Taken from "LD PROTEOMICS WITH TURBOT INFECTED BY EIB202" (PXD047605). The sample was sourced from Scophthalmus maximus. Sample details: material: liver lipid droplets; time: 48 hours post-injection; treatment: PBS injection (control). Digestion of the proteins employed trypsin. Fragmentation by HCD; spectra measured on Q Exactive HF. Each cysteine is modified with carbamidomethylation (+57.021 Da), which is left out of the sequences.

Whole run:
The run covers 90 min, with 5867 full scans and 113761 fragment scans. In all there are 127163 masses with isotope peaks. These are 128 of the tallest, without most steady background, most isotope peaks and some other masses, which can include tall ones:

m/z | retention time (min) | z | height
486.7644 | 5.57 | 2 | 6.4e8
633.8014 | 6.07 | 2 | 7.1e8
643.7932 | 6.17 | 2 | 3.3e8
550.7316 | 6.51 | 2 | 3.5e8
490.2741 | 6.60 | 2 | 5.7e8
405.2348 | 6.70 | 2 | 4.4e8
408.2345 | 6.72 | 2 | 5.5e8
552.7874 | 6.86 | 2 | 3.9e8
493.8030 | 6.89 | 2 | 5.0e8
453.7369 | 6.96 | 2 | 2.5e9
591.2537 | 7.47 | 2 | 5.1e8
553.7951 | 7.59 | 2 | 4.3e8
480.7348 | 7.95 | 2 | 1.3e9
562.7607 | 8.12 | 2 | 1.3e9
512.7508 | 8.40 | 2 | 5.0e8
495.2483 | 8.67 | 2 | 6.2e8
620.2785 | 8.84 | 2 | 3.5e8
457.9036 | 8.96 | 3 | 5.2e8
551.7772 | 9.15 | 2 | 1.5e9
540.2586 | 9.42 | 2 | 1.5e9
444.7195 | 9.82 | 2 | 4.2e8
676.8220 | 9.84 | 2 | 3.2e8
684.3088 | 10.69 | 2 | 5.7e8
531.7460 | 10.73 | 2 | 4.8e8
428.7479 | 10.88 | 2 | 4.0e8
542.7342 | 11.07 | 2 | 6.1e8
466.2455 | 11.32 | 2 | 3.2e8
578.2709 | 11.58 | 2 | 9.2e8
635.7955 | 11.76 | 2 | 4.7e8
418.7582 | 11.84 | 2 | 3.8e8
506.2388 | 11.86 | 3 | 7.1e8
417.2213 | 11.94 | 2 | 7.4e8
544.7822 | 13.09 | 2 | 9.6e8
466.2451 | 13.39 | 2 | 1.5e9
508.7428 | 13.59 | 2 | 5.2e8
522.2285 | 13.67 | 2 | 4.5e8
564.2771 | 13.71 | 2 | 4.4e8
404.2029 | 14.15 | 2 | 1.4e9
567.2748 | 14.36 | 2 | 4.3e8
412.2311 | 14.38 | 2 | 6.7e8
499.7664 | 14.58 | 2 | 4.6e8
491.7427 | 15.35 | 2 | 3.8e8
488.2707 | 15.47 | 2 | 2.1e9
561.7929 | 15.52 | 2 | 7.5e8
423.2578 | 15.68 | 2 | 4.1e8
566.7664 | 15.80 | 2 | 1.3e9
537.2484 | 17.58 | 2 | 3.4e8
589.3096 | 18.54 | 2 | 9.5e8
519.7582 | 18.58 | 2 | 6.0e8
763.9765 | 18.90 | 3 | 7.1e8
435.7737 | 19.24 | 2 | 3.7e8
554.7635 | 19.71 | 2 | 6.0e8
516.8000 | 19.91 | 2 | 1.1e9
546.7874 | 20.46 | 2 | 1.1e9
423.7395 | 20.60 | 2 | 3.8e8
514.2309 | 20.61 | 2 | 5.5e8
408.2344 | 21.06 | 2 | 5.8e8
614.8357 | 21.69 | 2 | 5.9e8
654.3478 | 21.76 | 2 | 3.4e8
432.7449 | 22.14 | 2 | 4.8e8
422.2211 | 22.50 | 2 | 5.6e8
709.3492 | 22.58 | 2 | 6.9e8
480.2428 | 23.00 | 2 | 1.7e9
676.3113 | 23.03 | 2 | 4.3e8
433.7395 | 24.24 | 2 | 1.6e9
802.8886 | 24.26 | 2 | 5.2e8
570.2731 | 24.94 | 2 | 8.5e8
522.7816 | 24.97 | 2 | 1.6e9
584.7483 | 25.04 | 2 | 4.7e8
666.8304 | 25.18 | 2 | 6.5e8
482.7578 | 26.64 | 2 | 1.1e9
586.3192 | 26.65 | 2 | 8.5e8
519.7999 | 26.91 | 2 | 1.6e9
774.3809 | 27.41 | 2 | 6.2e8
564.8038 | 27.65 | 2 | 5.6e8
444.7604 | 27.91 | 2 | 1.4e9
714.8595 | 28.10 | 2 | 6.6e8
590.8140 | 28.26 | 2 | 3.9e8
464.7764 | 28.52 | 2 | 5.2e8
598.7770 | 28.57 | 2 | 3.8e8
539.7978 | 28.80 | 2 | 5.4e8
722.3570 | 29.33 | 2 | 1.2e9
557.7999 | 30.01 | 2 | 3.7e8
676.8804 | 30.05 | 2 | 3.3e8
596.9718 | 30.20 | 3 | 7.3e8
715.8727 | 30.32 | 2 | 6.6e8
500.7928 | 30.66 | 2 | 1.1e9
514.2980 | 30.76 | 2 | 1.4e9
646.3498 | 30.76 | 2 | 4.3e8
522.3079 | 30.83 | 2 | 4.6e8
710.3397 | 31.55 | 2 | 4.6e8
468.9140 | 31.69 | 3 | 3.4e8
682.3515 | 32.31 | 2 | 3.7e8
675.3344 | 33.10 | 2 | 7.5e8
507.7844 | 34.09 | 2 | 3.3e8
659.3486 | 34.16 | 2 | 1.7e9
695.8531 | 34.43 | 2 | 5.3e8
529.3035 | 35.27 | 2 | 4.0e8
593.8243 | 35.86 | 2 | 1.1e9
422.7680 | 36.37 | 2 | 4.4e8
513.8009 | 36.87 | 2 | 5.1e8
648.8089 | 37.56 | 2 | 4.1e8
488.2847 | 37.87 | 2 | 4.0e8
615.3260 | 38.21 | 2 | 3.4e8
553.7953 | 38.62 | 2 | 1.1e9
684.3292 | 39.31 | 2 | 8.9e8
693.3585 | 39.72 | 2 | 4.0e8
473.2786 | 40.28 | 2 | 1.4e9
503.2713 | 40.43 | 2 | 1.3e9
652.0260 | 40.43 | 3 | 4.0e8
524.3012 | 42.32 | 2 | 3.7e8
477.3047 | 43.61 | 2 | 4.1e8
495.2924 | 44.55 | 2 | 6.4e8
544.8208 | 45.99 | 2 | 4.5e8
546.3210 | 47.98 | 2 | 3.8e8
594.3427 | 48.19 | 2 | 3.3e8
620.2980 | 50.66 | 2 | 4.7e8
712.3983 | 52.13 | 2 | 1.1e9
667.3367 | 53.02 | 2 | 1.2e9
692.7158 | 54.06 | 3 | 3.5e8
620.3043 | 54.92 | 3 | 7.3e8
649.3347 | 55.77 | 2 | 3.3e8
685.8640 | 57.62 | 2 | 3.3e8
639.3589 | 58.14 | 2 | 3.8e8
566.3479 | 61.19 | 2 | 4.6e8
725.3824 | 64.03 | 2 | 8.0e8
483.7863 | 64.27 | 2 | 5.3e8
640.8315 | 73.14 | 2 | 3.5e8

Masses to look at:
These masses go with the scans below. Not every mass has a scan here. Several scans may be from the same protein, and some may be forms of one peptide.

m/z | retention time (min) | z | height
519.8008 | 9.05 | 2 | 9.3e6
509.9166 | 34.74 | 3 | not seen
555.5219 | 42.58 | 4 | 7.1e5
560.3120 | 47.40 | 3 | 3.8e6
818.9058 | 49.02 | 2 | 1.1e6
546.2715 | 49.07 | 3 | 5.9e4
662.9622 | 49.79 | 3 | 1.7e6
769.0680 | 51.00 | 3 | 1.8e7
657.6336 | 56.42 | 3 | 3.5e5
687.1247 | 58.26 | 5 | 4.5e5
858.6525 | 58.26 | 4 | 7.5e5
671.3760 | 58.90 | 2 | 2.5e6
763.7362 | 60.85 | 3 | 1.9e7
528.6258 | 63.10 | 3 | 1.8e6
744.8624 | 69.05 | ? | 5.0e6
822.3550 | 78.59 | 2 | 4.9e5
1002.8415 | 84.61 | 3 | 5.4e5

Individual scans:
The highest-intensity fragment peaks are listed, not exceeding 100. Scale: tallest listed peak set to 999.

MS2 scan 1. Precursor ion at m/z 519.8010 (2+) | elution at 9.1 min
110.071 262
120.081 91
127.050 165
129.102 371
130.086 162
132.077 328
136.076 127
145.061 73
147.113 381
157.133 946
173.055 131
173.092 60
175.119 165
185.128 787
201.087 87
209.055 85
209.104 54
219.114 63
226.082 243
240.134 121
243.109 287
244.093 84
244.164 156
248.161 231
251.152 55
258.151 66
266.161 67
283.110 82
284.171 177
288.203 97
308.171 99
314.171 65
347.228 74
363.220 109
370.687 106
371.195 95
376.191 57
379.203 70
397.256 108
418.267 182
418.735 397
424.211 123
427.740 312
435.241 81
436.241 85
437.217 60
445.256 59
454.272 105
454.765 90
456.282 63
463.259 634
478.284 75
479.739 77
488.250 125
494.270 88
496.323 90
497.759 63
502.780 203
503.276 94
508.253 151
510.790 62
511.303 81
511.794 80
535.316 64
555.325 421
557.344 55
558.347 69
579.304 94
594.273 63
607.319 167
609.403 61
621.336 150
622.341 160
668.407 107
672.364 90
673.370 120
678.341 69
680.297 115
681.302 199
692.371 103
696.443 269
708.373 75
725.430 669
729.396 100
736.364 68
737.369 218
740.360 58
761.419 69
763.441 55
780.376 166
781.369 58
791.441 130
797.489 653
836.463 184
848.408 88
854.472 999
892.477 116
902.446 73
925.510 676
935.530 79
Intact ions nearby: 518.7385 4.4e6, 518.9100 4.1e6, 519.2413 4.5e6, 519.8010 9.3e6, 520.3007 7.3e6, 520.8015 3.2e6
Candidate sequences:
1. LAEGIHAVTK | firm
Peak labels: 147.113 (y(1)); 248.161 (y(2)); 347.228 (y(3)); 418.267 (y(4)); 555.325 (y(5)); 668.407 (y(6)); 725.430 (y(7)); 363.220 (y(7)(2+)); 854.472 (y(8)); 427.740 (y(8)(2+)); 925.510 (y(9)); 463.259 (y(9)(2+)); 185.128 (b(2)); 314.171 (b(3)); 371.195 (b(4)); 621.336 (b(6)); 692.371 (b(7)); 791.441 (b(8)); 129.102 (y(1)-18); 130.086 (y(1)-17); 836.463 (y(8)-18); 418.735 (y(8)-18(2+)); 157.133 (a(2)); 763.441 (a(8)); 510.790 (precursor-18(2+)); 173.092 (AE-28 internal); 201.087 (AE internal); 209.104 (HA internal); 251.152 (IH internal); 308.171 (GIH internal); 437.217 (EGIH internal); 110.071 (imm H)

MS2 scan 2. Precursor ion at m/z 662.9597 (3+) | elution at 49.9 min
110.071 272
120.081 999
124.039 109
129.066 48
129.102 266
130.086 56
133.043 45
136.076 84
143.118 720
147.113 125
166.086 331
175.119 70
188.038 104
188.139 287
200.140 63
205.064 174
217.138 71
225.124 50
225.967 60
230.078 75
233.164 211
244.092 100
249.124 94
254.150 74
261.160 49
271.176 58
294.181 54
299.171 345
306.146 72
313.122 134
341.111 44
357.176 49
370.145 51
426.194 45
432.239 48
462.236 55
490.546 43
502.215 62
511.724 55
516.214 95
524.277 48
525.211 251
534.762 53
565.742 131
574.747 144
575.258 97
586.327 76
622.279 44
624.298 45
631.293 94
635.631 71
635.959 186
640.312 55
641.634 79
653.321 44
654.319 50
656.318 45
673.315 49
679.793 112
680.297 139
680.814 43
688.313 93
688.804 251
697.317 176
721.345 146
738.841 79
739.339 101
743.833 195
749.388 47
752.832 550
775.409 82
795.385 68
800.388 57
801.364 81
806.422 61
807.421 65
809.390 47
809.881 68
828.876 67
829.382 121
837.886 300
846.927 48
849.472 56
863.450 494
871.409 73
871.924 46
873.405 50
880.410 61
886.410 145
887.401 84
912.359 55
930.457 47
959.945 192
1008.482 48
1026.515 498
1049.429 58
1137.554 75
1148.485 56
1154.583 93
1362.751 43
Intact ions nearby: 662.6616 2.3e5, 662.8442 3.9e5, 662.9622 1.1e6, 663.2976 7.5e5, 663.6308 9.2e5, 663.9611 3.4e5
Candidate sequences:
1. EGSSHNWNHVIDQIGM[Oxidation]F | good
Peak labels: 166.086 (y(1)); 313.122 (y(2)); 370.145 (y(3)); 912.359 (b(8)); 1049.429 (b(9)); 525.211 (b(9)(2+)); 1148.485 (b(10)); 574.747 (b(10)(2+)); 631.293 (b(11)(2+)); 688.804 (b(12)(2+)); 752.832 (b(13)(2+)); 837.886 (b(15)(2+)); 249.124 (y(2)-64); 306.146 (y(3)-64); 516.214 (b(9)-18(2+)); 565.742 (b(10)-18(2+)); 622.279 (b(11)-18(2+)); 679.793 (b(12)-18(2+)); 680.297 (b(12)-17(2+)); 743.833 (b(13)-18(2+)); 828.876 (b(15)-18(2+)); 829.382 (b(15)-17(2+)); 641.634 (precursor-64(3+)); 299.171 (QIG internal); 357.176 (IDQ internal); 110.071 (imm H); 120.081 (imm F)

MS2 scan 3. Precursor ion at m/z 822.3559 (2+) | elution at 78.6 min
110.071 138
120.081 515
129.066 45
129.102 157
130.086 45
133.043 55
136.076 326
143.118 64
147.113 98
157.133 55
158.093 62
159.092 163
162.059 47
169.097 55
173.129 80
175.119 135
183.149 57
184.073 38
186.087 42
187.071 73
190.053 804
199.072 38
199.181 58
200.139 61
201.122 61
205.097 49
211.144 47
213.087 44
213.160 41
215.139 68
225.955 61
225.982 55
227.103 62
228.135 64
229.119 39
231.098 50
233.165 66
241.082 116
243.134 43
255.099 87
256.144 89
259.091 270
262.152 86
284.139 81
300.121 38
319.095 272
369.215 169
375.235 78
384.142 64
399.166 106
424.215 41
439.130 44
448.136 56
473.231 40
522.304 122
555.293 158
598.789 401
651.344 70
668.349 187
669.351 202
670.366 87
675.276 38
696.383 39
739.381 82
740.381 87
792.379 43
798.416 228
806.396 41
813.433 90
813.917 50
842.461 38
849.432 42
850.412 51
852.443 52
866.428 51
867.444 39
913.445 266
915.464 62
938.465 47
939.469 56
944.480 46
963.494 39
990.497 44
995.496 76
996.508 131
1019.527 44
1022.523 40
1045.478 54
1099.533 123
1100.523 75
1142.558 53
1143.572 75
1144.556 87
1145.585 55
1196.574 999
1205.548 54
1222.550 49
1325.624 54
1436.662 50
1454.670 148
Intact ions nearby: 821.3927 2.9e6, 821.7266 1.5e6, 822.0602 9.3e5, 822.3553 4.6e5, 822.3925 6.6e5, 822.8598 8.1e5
Candidate sequences:
1. [Acetyl]-M[Oxidation]EEPWDFEFLSR | firm
Peak labels: 175.119 (y(1)); 262.152 (y(2)); 375.235 (y(3)); 522.304 (y(4)); 651.344 (y(5)); 798.416 (y(6)); 913.445 (y(7)); 1099.533 (y(8)); 1196.574 (y(9)); 598.789 (y(9)(2+)); 1325.624 (y(10)); 1454.670 (y(11)); 190.053 (b(1)); 319.095 (b(2)); 448.136 (b(3)); 158.093 (y(1)-17); 1436.662 (y(11)-18); 255.099 (b(2)-64); 384.142 (b(3)-64); 162.059 (a(1)); 173.129 (LS-28 internal); 201.122 (LS internal); 227.103 (EP internal); 231.098 (EE-28 internal); 241.082 (EE-18 internal); 256.144 (PW-28 internal); 259.091 (EE internal); 284.139 (PW internal); 399.166 (PWD internal); 675.276 (PWDFE internal); 120.081 (imm F); 159.092 (imm W)

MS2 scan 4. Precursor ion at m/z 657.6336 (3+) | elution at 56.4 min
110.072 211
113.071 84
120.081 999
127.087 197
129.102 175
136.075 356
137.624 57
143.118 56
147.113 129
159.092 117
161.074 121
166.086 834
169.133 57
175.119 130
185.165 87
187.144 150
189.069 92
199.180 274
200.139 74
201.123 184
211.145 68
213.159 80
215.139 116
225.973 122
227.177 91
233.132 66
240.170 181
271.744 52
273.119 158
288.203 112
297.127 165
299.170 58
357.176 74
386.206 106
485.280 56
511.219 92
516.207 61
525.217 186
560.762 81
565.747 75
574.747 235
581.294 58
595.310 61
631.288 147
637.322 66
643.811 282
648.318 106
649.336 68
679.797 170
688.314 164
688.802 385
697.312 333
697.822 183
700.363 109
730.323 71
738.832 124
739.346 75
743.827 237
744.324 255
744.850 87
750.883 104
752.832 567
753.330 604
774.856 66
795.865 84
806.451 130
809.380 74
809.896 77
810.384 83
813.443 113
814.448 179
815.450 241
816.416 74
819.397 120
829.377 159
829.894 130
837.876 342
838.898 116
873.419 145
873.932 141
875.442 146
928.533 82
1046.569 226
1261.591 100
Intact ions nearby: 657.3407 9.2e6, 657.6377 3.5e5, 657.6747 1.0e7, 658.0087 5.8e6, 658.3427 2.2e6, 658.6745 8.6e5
Relative to scan 2, the neutral mass is about 15.98 Da lighter. Recurring here: scan 2's b(9)(2+), b(10)(2+), b(11)(2+), b(12)(2+), b(13)(2+), b(15)(2+) and y(1).
Candidate sequences:
1. EGSSHNWNHVIDQIGMF | firm
Peak labels: 166.086 (y(1)); 297.127 (y(2)); 525.217 (b(9)(2+)); 574.747 (b(10)(2+)); 631.288 (b(11)(2+)); 688.802 (b(12)(2+)); 752.832 (b(13)(2+)); 809.380 (b(14)(2+)); 837.876 (b(15)(2+)); 516.207 (b(9)-18(2+)); 565.747 (b(10)-18(2+)); 679.797 (b(12)-18(2+)); 743.827 (b(13)-18(2+)); 744.324 (b(13)-17(2+)); 829.377 (b(15)-17(2+)); 299.170 (QIG internal); 357.176 (IDQ internal); 110.072 (imm H); 120.081 (imm F); 159.092 (imm W); 753.330 (b(13)(2+) 13C)

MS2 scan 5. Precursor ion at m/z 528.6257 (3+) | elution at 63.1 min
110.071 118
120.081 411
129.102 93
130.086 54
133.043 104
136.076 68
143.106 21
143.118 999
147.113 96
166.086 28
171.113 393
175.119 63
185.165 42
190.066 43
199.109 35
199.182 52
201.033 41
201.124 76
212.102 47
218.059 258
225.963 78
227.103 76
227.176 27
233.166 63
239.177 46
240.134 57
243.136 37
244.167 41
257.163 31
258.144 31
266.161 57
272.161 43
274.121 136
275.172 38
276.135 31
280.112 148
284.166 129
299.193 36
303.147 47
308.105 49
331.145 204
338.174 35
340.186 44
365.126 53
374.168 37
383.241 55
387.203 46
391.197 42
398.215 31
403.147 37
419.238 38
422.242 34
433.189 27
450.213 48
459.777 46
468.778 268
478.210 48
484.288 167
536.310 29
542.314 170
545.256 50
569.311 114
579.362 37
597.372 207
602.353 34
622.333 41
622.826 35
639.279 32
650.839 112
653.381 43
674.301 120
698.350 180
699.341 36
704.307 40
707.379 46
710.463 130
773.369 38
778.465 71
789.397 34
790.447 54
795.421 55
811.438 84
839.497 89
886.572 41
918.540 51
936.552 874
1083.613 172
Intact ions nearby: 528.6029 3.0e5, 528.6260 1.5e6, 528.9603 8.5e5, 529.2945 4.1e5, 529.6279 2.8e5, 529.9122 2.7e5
Candidate sequences:
1. GLLGCFPEIITVHK | firm
Peak labels: 147.113 (y(1)); 383.241 (y(3)); 484.288 (y(4)); 597.372 (y(5)); 299.193 (y(5)(2+)); 710.463 (y(6)); 839.497 (y(7)); 936.552 (y(8)); 468.778 (y(8)(2+)); 1083.613 (y(9)); 542.314 (y(9)(2+)); 622.333 (y(10)(2+)); 650.839 (y(11)(2+)); 707.379 (y(12)(2+)); 171.113 (b(2)); 129.102 (y(1)-18); 130.086 (y(1)-17); 266.161 (y(2)-18); 579.362 (y(5)-18); 918.540 (y(8)-18); 459.777 (y(8)-18(2+)); 143.118 (a(2)); 190.066 (GC-28 internal); 199.109 (PE-28 internal); 199.182 (LL-28 internal); 201.124 (TV internal); 218.059 (GC internal); 227.103 (PE internal); 227.176 (LL internal); 243.136 (EI internal); 280.112 (CF-28 internal); 308.105 (CF internal); 331.145 (LGC internal); 340.186 (PEI internal); 365.126 (GCF internal); 478.210 (LGCF internal); 110.071 (imm H); 120.081 (imm F); 133.043 (imm C(cam))

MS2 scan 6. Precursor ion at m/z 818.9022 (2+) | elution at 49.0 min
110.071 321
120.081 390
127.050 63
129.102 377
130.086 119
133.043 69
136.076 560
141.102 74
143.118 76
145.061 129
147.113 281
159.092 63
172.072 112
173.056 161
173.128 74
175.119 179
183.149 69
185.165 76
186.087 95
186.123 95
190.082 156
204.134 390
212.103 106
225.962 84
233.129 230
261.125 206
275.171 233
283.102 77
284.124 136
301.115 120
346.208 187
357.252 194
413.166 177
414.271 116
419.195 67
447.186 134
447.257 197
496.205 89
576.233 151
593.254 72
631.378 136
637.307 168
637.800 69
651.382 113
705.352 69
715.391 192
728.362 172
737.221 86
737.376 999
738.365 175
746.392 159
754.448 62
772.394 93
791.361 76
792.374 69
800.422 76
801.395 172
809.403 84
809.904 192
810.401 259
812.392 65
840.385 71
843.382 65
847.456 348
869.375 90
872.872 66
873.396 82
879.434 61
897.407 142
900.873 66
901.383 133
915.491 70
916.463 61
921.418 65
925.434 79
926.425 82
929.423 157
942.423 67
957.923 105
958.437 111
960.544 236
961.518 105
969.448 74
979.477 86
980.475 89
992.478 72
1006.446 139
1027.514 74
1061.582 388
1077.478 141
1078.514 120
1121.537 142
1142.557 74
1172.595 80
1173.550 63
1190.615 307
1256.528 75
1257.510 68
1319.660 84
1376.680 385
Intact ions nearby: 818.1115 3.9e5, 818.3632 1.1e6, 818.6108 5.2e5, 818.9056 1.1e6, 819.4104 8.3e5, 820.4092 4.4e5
Candidate sequences:
1. YPGEETLTDALTAAGK | good
Peak labels: 147.113 (y(1)); 204.134 (y(2)); 275.171 (y(3)); 346.208 (y(4)); 447.257 (y(5)); 631.378 (y(7)); 746.392 (y(8)); 847.456 (y(9)); 960.544 (y(10)); 1061.582 (y(11)); 1190.615 (y(12)); 1319.660 (y(13)); 1376.680 (y(14)); 737.376 (y(15)(2+)); 261.125 (b(2)); 447.186 (b(4)); 576.233 (b(5)); 1006.446 (b(9)); 1077.478 (b(10)); 129.102 (y(1)-18); 130.086 (y(1)-17); 186.123 (y(2)-18); 1172.595 (y(12)-18); 728.362 (y(15)-18(2+)); 873.396 (b(8)-18); 233.129 (a(2)); 419.195 (a(4)); 809.904 (precursor-18(2+)); 810.401 (precursor-17(2+)); 284.124 (PGE internal); 413.166 (PGEE internal); 136.076 (imm Y)

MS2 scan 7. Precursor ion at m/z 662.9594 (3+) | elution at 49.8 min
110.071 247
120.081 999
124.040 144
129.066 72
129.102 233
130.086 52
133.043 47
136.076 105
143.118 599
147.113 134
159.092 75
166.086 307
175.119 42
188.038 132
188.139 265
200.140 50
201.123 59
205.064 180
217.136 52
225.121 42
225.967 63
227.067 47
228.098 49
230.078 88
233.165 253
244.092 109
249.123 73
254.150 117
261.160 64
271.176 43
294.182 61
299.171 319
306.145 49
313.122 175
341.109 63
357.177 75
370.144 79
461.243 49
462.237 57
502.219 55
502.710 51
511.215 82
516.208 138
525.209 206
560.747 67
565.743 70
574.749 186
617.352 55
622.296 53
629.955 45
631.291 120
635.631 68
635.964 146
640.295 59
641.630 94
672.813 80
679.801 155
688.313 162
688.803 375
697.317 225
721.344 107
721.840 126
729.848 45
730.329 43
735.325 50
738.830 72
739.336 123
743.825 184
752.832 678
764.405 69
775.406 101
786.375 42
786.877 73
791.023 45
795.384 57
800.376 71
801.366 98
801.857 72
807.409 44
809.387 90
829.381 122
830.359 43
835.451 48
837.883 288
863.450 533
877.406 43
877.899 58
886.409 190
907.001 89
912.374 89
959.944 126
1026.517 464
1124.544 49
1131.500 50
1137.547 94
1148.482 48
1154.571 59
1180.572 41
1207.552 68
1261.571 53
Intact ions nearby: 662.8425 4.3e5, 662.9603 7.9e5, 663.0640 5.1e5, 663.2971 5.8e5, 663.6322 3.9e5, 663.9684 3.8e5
Same precursor as scan 2 and at about the same time. The peaks in common include scan 2's b(10)(2+), b(11)(2+), b(12)(2+), b(13)(2+), b(15)(2+), y(1), y(2) and y(3).
Candidate sequences:
1. EGSSHNWNHVIDQIGM[Oxidation]F | good
Peak labels: 166.086 (y(1)); 313.122 (y(2)); 370.144 (y(3)); 912.374 (b(8)); 525.209 (b(9)(2+)); 1148.482 (b(10)); 574.749 (b(10)(2+)); 1261.571 (b(11)); 631.291 (b(11)(2+)); 688.803 (b(12)(2+)); 752.832 (b(13)(2+)); 809.387 (b(14)(2+)); 837.883 (b(15)(2+)); 249.123 (y(2)-64); 306.145 (y(3)-64); 516.208 (b(9)-18(2+)); 565.743 (b(10)-18(2+)); 679.801 (b(12)-18(2+)); 743.825 (b(13)-18(2+)); 800.376 (b(14)-18(2+)); 829.381 (b(15)-17(2+)); 641.630 (precursor-64(3+)); 299.171 (QIG internal); 357.177 (IDQ internal); 110.071 (imm H); 120.081 (imm F); 159.092 (imm W)

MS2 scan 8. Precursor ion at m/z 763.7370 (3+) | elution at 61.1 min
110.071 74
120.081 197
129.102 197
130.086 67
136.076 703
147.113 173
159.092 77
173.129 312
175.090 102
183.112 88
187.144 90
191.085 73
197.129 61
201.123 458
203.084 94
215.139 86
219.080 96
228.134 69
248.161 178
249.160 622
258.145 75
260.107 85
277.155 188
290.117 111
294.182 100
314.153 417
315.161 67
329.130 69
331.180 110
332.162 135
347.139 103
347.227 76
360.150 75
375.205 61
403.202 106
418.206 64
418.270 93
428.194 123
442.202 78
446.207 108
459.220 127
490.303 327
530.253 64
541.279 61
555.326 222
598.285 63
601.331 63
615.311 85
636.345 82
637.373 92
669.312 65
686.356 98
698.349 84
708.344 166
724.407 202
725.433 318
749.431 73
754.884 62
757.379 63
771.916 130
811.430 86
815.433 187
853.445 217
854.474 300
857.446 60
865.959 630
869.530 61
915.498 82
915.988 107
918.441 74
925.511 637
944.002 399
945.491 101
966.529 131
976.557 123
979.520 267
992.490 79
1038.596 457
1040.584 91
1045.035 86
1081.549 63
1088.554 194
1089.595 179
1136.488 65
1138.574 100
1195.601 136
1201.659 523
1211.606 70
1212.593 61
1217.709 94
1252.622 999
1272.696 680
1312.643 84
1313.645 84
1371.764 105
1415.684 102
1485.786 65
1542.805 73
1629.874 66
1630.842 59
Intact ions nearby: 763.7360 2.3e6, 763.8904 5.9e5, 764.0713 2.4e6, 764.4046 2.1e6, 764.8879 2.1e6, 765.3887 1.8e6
Relative to scan 1, the neutral mass is about 1250.60 Da heavier. The peaks in common include scan 1's y(1), y(2), y(3), y(4), y(5), y(7), y(8) and y(9).
Candidate sequences:
1. ISMAGVTSGNVAYLAEGIHAVTK | firm
Peak labels: 147.113 (y(1)); 248.161 (y(2)); 347.227 (y(3)); 418.270 (y(4)); 555.326 (y(5)); 725.433 (y(7)); 854.474 (y(8)); 925.511 (y(9)); 1038.596 (y(10)); 1201.659 (y(11)); 601.331 (y(11)(2+)); 1272.696 (y(12)); 1371.764 (y(13)); 771.916 (y(15)(2+)); 1629.874 (y(16)); 815.433 (y(16)(2+)); 865.959 (y(17)(2+)); 915.498 (y(18)(2+)); 944.002 (y(19)(2+)); 979.520 (y(20)(2+)); 1045.035 (y(21)(2+)); 201.123 (b(2)); 332.162 (b(3)); 403.202 (b(4)); 918.441 (b(10)); 1088.554 (b(12)); 129.102 (y(1)-18); 130.086 (y(1)-17); 857.446 (y(17)-17(2+)); 183.112 (b(2)-18); 314.153 (b(3)-18); 541.279 (b(6)-18); 173.129 (a(2)); 375.205 (a(4)); 175.090 (MA-28 internal); 191.085 (SM-28 internal); 203.084 (MA internal); 219.080 (SM internal); 228.134 (AGV internal); 249.160 (YL-28 internal); 258.145 (GVT internal); 260.107 (MAG internal); 277.155 (YL internal); 290.117 (SMA internal); 347.139 (SMAG internal); 360.150 (TSGN internal); 110.071 (imm H); 136.076 (imm Y)

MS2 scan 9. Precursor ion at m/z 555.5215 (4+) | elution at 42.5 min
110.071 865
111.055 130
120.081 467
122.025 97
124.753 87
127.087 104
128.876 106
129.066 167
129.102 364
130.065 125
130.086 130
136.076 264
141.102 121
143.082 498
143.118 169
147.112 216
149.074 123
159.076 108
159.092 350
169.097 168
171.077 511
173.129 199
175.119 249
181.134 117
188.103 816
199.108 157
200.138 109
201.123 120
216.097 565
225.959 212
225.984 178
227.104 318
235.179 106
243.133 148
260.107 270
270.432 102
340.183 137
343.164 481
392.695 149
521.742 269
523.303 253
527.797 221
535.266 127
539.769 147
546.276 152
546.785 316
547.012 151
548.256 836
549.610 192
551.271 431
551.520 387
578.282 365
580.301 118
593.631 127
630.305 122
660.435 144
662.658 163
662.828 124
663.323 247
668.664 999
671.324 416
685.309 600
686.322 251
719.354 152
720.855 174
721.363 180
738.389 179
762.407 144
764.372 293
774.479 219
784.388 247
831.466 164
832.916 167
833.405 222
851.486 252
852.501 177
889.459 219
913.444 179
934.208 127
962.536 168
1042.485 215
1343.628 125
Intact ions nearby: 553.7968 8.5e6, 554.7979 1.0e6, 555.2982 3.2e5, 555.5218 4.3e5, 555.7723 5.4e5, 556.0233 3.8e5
Candidate sequences:
1. NTPELHSVWLEEVHGMANR | firm
Peak labels: 175.119 (y(1)); 548.256 (y(5)); 685.309 (y(6)); 343.164 (y(6)(2+)); 784.388 (y(7)); 392.695 (y(7)(2+)); 913.444 (y(8)); 1042.485 (y(9)); 521.742 (y(9)(2+)); 578.282 (y(10)(2+)); 671.324 (y(11)(2+)); 720.855 (y(12)(2+)); 764.372 (y(13)(2+)); 832.916 (y(14)(2+)); 889.459 (y(15)(2+)); 668.664 (y(17)(3+)); 216.097 (b(2)); 580.301 (b(10)-18(2+)); 188.103 (a(2)); 551.271 (precursor-17(4+)); 199.108 (TP internal); 227.104 (PE internal); 243.133 (EL internal); 260.107 (GMA internal); 110.071 (imm H); 159.092 (imm W); 551.520 (precursor-17(4+) 13C); 721.363 (y(12)(2+) 13C)

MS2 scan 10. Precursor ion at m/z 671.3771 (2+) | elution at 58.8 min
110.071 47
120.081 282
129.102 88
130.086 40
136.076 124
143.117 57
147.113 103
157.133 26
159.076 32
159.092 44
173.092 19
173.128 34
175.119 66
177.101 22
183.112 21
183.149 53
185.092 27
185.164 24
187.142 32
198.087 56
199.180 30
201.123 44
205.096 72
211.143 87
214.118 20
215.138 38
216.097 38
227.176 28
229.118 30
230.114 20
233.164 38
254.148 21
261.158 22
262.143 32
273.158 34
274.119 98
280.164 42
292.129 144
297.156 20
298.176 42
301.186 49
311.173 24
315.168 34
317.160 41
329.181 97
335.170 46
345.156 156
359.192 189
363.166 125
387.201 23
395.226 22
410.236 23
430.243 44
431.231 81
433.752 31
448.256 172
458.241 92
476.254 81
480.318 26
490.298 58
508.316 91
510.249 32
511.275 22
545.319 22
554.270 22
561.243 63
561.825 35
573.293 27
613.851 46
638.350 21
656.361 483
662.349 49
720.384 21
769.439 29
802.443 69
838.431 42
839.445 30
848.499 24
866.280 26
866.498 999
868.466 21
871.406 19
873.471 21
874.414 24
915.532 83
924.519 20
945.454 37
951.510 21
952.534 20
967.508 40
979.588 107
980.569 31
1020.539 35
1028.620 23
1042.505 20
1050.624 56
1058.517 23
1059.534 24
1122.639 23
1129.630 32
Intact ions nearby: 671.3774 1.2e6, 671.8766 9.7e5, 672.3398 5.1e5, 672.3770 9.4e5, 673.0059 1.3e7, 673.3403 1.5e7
Candidate sequences:
1. FGSALPIPSLPDK | firm
Peak labels: 147.113 (y(1)); 262.143 (y(2)); 359.192 (y(3)); 656.361 (y(6)); 769.439 (y(7)); 866.498 (y(8)); 433.752 (y(8)(2+)); 979.588 (y(9)); 490.298 (y(9)(2+)); 1050.624 (y(10)); 205.096 (b(2)); 292.129 (b(3)); 363.166 (b(4)); 476.254 (b(5)); 573.293 (b(6)); 129.102 (y(1)-18); 130.086 (y(1)-17); 638.350 (y(6)-18); 848.499 (y(8)-18); 274.119 (b(3)-18); 345.156 (b(4)-18); 458.241 (b(5)-18); 177.101 (a(2)); 335.170 (a(4)); 448.256 (a(5)); 159.076 (SA internal); 173.128 (SL-28 internal); 183.112 (SL-18 internal); 183.149 (LP-28 internal); 185.092 (PS internal); 198.087 (GSA-18 internal); 201.123 (SL internal); 211.143 (LP internal); 216.097 (GSA internal); 280.164 (IPS-18 internal); 298.176 (IPS internal); 329.181 (GSAL internal); 395.226 (PIPS internal); 508.316 (PIPSL internal); 120.081 (imm F)

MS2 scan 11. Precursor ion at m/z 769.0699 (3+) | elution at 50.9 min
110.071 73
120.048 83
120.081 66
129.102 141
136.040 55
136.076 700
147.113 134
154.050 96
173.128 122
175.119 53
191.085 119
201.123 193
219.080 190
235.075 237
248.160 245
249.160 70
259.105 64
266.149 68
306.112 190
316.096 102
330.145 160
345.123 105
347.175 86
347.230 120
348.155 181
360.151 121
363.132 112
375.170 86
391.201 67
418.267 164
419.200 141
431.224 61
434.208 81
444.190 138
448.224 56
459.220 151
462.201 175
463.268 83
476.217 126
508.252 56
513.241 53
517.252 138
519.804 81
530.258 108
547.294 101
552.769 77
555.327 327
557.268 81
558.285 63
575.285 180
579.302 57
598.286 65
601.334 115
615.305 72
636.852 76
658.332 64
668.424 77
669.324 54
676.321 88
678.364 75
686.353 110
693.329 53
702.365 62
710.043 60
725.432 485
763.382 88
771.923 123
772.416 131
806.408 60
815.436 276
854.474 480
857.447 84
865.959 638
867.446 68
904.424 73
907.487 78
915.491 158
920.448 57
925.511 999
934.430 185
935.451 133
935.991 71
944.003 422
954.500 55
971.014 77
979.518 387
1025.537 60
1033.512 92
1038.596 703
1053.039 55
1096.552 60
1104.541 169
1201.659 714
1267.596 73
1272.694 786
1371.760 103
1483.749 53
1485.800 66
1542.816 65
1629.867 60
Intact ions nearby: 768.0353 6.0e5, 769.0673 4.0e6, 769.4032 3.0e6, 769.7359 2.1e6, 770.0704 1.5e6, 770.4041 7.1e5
Against scan 8, the neutral mass is about 16.00 Da heavier. The peaks in common include that scan's y(13), y(15)(2+), y(16), y(16)(2+), y(17)(2+), y(18)(2+), y(19)(2+) and y(20)(2+). Moved by the same mass, divided by the ion's charge: that scan's b(3) to 348.155, b(4) to 419.200, b(10) to 934.430, b(12) to 1104.541, y(21)(2+) to 1053.039.
Candidate sequences:
1. ISM[Oxidation]AGVTSGNVAYLAEGIHAVTK | firm
Peak labels: 147.113 (y(1)); 248.160 (y(2)); 347.230 (y(3)); 418.267 (y(4)); 555.327 (y(5)); 725.432 (y(7)); 854.474 (y(8)); 925.511 (y(9)); 1038.596 (y(10)); 519.804 (y(10)(2+)); 1201.659 (y(11)); 601.334 (y(11)(2+)); 1272.694 (y(12)); 636.852 (y(12)(2+)); 1371.760 (y(13)); 1485.800 (y(14)); 1542.816 (y(15)); 771.923 (y(15)(2+)); 1629.867 (y(16)); 815.436 (y(16)(2+)); 865.959 (y(17)(2+)); 915.491 (y(18)(2+)); 944.003 (y(19)(2+)); 979.518 (y(20)(2+)); 1053.039 (y(21)(2+)); 702.365 (y(21)(3+)); 1096.552 (y(22)(2+)); 201.123 (b(2)); 348.155 (b(3)); 419.200 (b(4)); 476.217 (b(5)); 575.285 (b(6)); 934.430 (b(10)); 1033.512 (b(11)); 1104.541 (b(12)); 1267.596 (b(13)); 129.102 (y(1)-18); 857.447 (y(17)-17(2+)); 971.014 (y(20)-17(2+)); 330.145 (b(3)-18); 658.332 (b(7)-18); 935.451 (b(19)-18(2+)); 173.128 (a(2)); 391.201 (a(4)); 448.224 (a(5)); 547.294 (a(6)); 763.382 (precursor-17(3+)); 191.085 (M[Oxidation]A-28 internal); 219.080 (M[Oxidation]A internal); 235.075 (SM[Oxidation] internal); 259.105 (SGN internal); 306.112 (SM[Oxidation]A internal); 360.151 (TSGN internal); 363.132 (SM[Oxidation]AG internal); 375.170 (M[Oxidation]AGV internal); 110.071 (imm H); 136.076 (imm Y)

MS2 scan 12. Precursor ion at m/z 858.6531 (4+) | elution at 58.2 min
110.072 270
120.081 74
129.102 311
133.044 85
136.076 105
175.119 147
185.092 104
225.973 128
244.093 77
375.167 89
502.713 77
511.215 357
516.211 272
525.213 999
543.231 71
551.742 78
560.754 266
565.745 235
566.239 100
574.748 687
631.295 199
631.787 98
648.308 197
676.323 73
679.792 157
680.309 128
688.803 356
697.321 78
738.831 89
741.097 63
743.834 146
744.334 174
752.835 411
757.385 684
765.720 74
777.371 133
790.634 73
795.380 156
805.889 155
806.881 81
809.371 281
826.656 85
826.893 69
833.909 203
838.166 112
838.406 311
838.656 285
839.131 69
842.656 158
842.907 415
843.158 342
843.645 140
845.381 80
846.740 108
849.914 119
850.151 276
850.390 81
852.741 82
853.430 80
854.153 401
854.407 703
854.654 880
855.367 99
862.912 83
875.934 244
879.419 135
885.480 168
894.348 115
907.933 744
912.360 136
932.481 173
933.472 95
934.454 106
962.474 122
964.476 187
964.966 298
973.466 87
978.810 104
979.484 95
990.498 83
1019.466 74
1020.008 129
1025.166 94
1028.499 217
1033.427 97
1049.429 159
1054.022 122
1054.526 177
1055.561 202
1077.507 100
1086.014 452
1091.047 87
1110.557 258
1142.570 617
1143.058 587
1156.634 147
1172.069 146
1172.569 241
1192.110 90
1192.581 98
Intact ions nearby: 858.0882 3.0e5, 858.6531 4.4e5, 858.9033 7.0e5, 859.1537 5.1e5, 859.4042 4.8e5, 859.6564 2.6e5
Against scan 2, this peptide measures about 1444.73 Da heavier. The peaks in common include scan 2's b(8), b(9), b(9)(2+), b(10)(2+), b(11)(2+), b(12)(2+) and b(13)(2+).
Candidate sequences:
1. EGSSHNWNHVIDQIGM[Oxidation]FCFTGLKPEQVER | firm
Peak labels: 175.119 (y(1)); 757.385 (y(6)); 885.480 (y(7)); 1156.634 (y(10)); 879.419 (y(14)(2+)); 907.933 (y(15)(2+)); 964.476 (y(16)(2+)); 1028.499 (y(17)(2+)); 1086.014 (y(18)(2+)); 1142.570 (y(19)(2+)); 1192.110 (y(20)(2+)); 978.810 (y(24)(3+)); 912.360 (b(8)); 1049.429 (b(9)); 525.213 (b(9)(2+)); 574.748 (b(10)(2+)); 631.295 (b(11)(2+)); 688.803 (b(12)(2+)); 752.835 (b(13)(2+)); 809.371 (b(14)(2+)); 875.934 (y(15)-64(2+)); 932.481 (y(16)-64(2+)); 1054.022 (y(18)-64(2+)); 1077.507 (y(18)-17(2+)); 1110.557 (y(19)-64(2+)); 894.348 (b(8)-18); 516.211 (b(9)-18(2+)); 565.745 (b(10)-18(2+)); 566.239 (b(10)-17(2+)); 679.792 (b(12)-18(2+)); 743.834 (b(13)-18(2+)); 842.656 (precursor-64(4+)); 854.153 (precursor-18(4+)); 854.407 (precursor-17(4+)); 244.093 (DQ internal); 110.072 (imm H); 120.081 (imm F); 133.044 (imm C(cam)); 744.334 (b(13)-18(2+) 13C); 842.907 (precursor-64(4+) 13C); 843.158 (precursor-64(4+) 13C2); 854.654 (precursor-17(4+) 13C); 1054.526 (y(18)-64(2+) 13C)

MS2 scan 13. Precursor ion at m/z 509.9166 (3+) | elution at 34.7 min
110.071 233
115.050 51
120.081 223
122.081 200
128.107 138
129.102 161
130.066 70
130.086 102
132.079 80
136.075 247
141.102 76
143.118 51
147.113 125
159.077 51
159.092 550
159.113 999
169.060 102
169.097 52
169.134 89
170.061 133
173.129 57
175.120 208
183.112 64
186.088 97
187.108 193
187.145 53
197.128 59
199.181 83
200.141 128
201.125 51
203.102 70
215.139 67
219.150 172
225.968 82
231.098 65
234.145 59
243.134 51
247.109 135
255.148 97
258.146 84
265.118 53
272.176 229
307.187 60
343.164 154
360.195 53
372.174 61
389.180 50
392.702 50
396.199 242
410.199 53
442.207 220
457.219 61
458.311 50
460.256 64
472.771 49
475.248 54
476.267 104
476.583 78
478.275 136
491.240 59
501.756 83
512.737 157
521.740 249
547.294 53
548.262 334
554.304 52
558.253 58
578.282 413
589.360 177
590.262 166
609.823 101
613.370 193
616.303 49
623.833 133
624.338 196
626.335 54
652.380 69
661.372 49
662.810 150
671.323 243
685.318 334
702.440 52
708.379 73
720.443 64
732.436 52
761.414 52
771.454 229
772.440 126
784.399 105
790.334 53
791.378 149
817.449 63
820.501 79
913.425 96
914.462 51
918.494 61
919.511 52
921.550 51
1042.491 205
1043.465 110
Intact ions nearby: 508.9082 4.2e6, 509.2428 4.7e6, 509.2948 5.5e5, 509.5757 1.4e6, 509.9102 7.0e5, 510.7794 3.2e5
Relative to scan 9, this peptide measures about 691.33 Da lighter. Recurring here: that scan's y(6)(2+), y(7), y(7)(2+), y(8), y(9), y(9)(2+), y(10)(2+) and y(11)(2+).
Candidate sequences:
1. SVWLEEVHGMANR | firm
Peak labels: 175.120 (y(1)); 360.195 (y(3)); 491.240 (y(4)); 548.262 (y(5)); 685.318 (y(6)); 343.164 (y(6)(2+)); 784.399 (y(7)); 392.702 (y(7)(2+)); 913.425 (y(8)); 457.219 (y(8)(2+)); 1042.491 (y(9)); 521.740 (y(9)(2+)); 578.282 (y(10)(2+)); 671.323 (y(11)(2+)); 187.108 (b(2)); 512.737 (y(9)-18(2+)); 662.810 (y(11)-17(2+)); 169.097 (b(2)-18); 159.113 (a(2)); 372.174 (LEE internal); 558.253 (WLEE internal); 110.071 (imm H); 159.092 (imm W)

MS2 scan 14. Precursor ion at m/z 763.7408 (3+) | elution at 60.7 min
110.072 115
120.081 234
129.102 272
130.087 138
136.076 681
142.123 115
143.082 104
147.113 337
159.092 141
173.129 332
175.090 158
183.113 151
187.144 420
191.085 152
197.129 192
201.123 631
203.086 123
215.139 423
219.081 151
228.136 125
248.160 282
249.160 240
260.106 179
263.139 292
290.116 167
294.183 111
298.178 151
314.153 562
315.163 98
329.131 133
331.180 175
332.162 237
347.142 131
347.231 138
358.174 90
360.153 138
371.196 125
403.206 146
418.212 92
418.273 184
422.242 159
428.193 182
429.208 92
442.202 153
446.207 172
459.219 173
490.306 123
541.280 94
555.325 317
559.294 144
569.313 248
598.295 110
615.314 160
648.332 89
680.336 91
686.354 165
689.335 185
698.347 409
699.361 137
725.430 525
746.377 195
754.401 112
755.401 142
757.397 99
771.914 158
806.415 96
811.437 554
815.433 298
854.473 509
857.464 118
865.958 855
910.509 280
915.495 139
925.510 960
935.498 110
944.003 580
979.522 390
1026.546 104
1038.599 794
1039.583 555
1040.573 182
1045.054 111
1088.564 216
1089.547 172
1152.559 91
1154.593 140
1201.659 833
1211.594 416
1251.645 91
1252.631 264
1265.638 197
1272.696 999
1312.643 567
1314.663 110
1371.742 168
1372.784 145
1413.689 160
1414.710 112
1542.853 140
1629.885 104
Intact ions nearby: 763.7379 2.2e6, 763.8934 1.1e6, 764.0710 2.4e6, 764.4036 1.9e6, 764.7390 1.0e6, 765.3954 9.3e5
Same precursor as scan 8 and at about the same time. Recurring here: scan 8's y(15)(2+), y(16), y(16)(2+), y(17)(2+), y(18)(2+), y(19)(2+), y(20)(2+) and y(21)(2+).
Candidate sequences:
1. ISMAGVTSGNVAYLAEGIHAVTK | good
Peak labels: 147.113 (y(1)); 248.160 (y(2)); 347.231 (y(3)); 418.273 (y(4)); 555.325 (y(5)); 725.430 (y(7)); 854.473 (y(8)); 925.510 (y(9)); 1038.599 (y(10)); 1201.659 (y(11)); 1272.696 (y(12)); 1371.742 (y(13)); 1542.853 (y(15)); 771.914 (y(15)(2+)); 1629.885 (y(16)); 815.433 (y(16)(2+)); 865.958 (y(17)(2+)); 915.495 (y(18)(2+)); 944.003 (y(19)(2+)); 979.522 (y(20)(2+)); 1045.054 (y(21)(2+)); 1088.564 (y(22)(2+)); 201.123 (b(2)); 332.162 (b(3)); 403.206 (b(4)); 559.294 (b(6)); 129.102 (y(1)-18); 130.087 (y(1)-17); 806.415 (y(16)-18(2+)); 935.498 (y(19)-17(2+)); 183.113 (b(2)-18); 314.153 (b(3)-18); 541.280 (b(6)-18); 173.129 (a(2)); 175.090 (MA-28 internal); 191.085 (SM-28 internal); 203.086 (MA internal); 219.081 (SM internal); 228.136 (AGV internal); 260.106 (MAG internal); 290.116 (SMA internal); 347.142 (SMAG internal); 358.174 (SGNV internal); 360.153 (TSGN internal); 371.196 (LAEG internal); 110.072 (imm H); 136.076 (imm Y)
Likely co-fragmented peptide: ITTGDEVIEFFQK, charge 2, m/z 763.89; its peaks: 215.139 (b(2)); 422.242 (y(3)); 569.313 (y(4)); 698.347 (y(5)); 811.437 (y(6)); 910.509 (y(7)); 1211.594 (y(10)); 1312.643 (y(11)); 1413.689 (y(12))

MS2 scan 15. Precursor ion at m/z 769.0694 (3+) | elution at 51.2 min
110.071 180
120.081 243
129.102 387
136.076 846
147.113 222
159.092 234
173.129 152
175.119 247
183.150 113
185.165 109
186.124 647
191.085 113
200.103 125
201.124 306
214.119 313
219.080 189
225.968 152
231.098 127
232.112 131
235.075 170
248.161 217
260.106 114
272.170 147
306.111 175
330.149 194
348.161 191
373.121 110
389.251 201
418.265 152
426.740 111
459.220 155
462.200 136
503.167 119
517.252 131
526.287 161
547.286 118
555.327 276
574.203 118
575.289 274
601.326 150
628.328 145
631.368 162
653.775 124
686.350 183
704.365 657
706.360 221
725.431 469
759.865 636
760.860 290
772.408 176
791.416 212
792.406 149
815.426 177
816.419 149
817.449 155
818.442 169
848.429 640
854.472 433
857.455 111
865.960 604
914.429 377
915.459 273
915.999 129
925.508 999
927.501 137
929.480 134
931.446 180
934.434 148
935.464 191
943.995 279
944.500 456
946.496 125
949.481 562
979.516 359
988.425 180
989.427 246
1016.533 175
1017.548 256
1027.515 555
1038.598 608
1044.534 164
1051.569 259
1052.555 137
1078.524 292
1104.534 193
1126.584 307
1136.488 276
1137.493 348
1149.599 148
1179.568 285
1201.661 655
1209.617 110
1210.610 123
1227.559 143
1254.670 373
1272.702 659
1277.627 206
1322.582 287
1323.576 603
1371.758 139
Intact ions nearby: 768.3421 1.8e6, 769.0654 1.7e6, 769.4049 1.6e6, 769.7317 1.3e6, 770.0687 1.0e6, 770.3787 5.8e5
Same precursor as scan 11 and at about the same time. Shared peaks include scan 11's y(11), y(11)(2+), y(12), y(13), y(16)(2+), y(17)(2+), y(19)(2+) and y(20)(2+).
Candidate sequences:
1. ISM[Oxidation]AGVTSGNVAYLAEGIHAVTK | firm
Peak labels: 147.113 (y(1)); 248.161 (y(2)); 418.265 (y(4)); 555.327 (y(5)); 725.431 (y(7)); 854.472 (y(8)); 925.508 (y(9)); 1038.598 (y(10)); 1201.661 (y(11)); 601.326 (y(11)(2+)); 1272.702 (y(12)); 1371.758 (y(13)); 815.426 (y(16)(2+)); 865.960 (y(17)(2+)); 943.995 (y(19)(2+)); 979.516 (y(20)(2+)); 201.124 (b(2)); 348.161 (b(3)); 575.289 (b(6)); 934.434 (b(10)); 1104.534 (b(12)); 129.102 (y(1)-18); 1254.670 (y(12)-18); 628.328 (y(12)-17(2+)); 857.455 (y(17)-17(2+)); 1044.534 (y(21)-17(2+)); 330.149 (b(3)-18); 935.464 (b(19)-18(2+)); 173.129 (a(2)); 306.111 (SM[Oxidation]A internal); 110.071 (imm H); 136.076 (imm Y); 944.500 (y(19)(2+) 13C)

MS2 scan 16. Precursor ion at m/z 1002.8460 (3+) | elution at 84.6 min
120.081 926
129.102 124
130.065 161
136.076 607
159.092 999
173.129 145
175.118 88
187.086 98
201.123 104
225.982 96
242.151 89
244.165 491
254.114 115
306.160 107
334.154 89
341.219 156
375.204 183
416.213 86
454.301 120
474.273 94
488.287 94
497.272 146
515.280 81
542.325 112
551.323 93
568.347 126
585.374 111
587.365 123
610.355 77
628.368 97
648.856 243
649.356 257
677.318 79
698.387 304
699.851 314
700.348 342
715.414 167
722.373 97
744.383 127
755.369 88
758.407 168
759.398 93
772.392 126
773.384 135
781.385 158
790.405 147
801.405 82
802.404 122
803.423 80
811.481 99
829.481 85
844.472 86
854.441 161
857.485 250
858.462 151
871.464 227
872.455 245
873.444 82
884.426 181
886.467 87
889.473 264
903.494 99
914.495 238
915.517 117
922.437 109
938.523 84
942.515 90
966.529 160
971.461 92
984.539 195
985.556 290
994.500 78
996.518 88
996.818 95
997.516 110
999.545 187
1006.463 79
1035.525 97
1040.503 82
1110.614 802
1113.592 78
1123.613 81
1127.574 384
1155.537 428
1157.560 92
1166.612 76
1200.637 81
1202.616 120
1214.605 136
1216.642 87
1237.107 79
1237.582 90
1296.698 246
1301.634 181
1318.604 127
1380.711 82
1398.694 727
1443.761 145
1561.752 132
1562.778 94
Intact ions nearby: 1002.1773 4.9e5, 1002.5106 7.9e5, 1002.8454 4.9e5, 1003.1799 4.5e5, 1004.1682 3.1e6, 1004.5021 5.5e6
Candidate sequences:
1. LPVYVGEVGPVWFYPSSPLDCVIADPK isolated at M+2 | good
Peak labels: 244.165 (y(2)); 802.404 (y(7)); 1127.574 (y(10)); 1214.605 (y(11)); 1301.634 (y(12)); 1398.694 (y(13)); 699.851 (y(13)(2+)); 1561.752 (y(14)); 781.385 (y(14)(2+)); 758.407 (b(7)); 857.485 (b(8)); 914.495 (b(9)); 1110.614 (b(11)); 1296.698 (b(12)); 1443.761 (b(13)); 129.102 (y(1)-18); 829.481 (a(8)); 306.160 (WF-28 internal); 334.154 (WF internal); 120.081 (imm F); 136.076 (imm Y); 159.092 (imm W); 700.348 (y(13)(2+) 13C)

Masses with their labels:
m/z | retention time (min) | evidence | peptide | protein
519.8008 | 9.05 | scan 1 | LAEGIHAVTK | Aspartate aminotransferase (A0A8D3C9M4)
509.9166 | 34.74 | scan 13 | SVWLEEVHGMANR | Aspartate aminotransferase (A0A8D3C9M4)
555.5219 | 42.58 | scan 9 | NTPELHSVWLEEVHGMANR | Aspartate aminotransferase (A0A8D3C9M4)
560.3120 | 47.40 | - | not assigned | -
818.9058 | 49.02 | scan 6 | YPGEETLTDALTAAGK | Putative sorting nexin-9-like (A0A2U9AV67)
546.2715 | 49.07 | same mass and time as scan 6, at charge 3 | YPGEETLTDALTAAGK | Putative sorting nexin-9-like (A0A2U9AV67)
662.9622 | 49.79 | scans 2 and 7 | EGSSHNWNHVIDQIGM[Oxidation]F | Aspartate aminotransferase (A0A8D3C9M4)
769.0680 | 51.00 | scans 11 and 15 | ISM[Oxidation]AGVTSGNVAYLAEGIHAVTK | Aspartate aminotransferase (A0A8D3C9M4)
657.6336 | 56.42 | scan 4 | EGSSHNWNHVIDQIGMF | Aspartate aminotransferase (A0A8D3C9M4)
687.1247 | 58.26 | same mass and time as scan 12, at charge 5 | EGSSHNWNHVIDQIGM[Oxidation]FCFTGLKPEQVER | Aspartate aminotransferase (A0A8D3C9M4)
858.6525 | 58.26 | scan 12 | EGSSHNWNHVIDQIGM[Oxidation]FCFTGLKPEQVER | Aspartate aminotransferase (A0A8D3C9M4)
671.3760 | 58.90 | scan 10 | FGSALPIPSLPDK | Putative sorting nexin-9-like (A0A2U9AV67)
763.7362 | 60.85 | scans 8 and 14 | ISMAGVTSGNVAYLAEGIHAVTK | Aspartate aminotransferase (A0A8D3C9M4)
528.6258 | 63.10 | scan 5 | GLLGCFPEIITVHK | Putative sorting nexin-9-like (A0A2U9AV67)
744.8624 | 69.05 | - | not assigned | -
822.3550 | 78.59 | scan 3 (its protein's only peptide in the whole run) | [Acetyl]-M[Oxidation]EEPWDFEFLSR | T-cell leukemia translocation-altered protein-like (A0A2U9BGE7) (rests on one peptide)
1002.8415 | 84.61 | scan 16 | LPVYVGEVGPVWFYPSSPLDCVIADPK isolated at M+2 | Putative sorting nexin-9-like (A0A2U9AV67)

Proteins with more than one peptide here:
- Scans 1, 2, 4, 7, 8, 9, 11, 12, 13, 14 and 15: 6 peptides of Aspartate aminotransferase (LOC118301809, A0A8D3C9M4). These scans cover residues 343-361, 376-404 and 419-441 of its 441 residues.
- Scans 5, 6, 10 and 16: 4 peptides of Putative sorting nexin-9-like (SMAX5B_002160, A0A2U9AV67). These scans cover residues 151-177, 220-232, 373-388 and 417-430 of its 514 residues.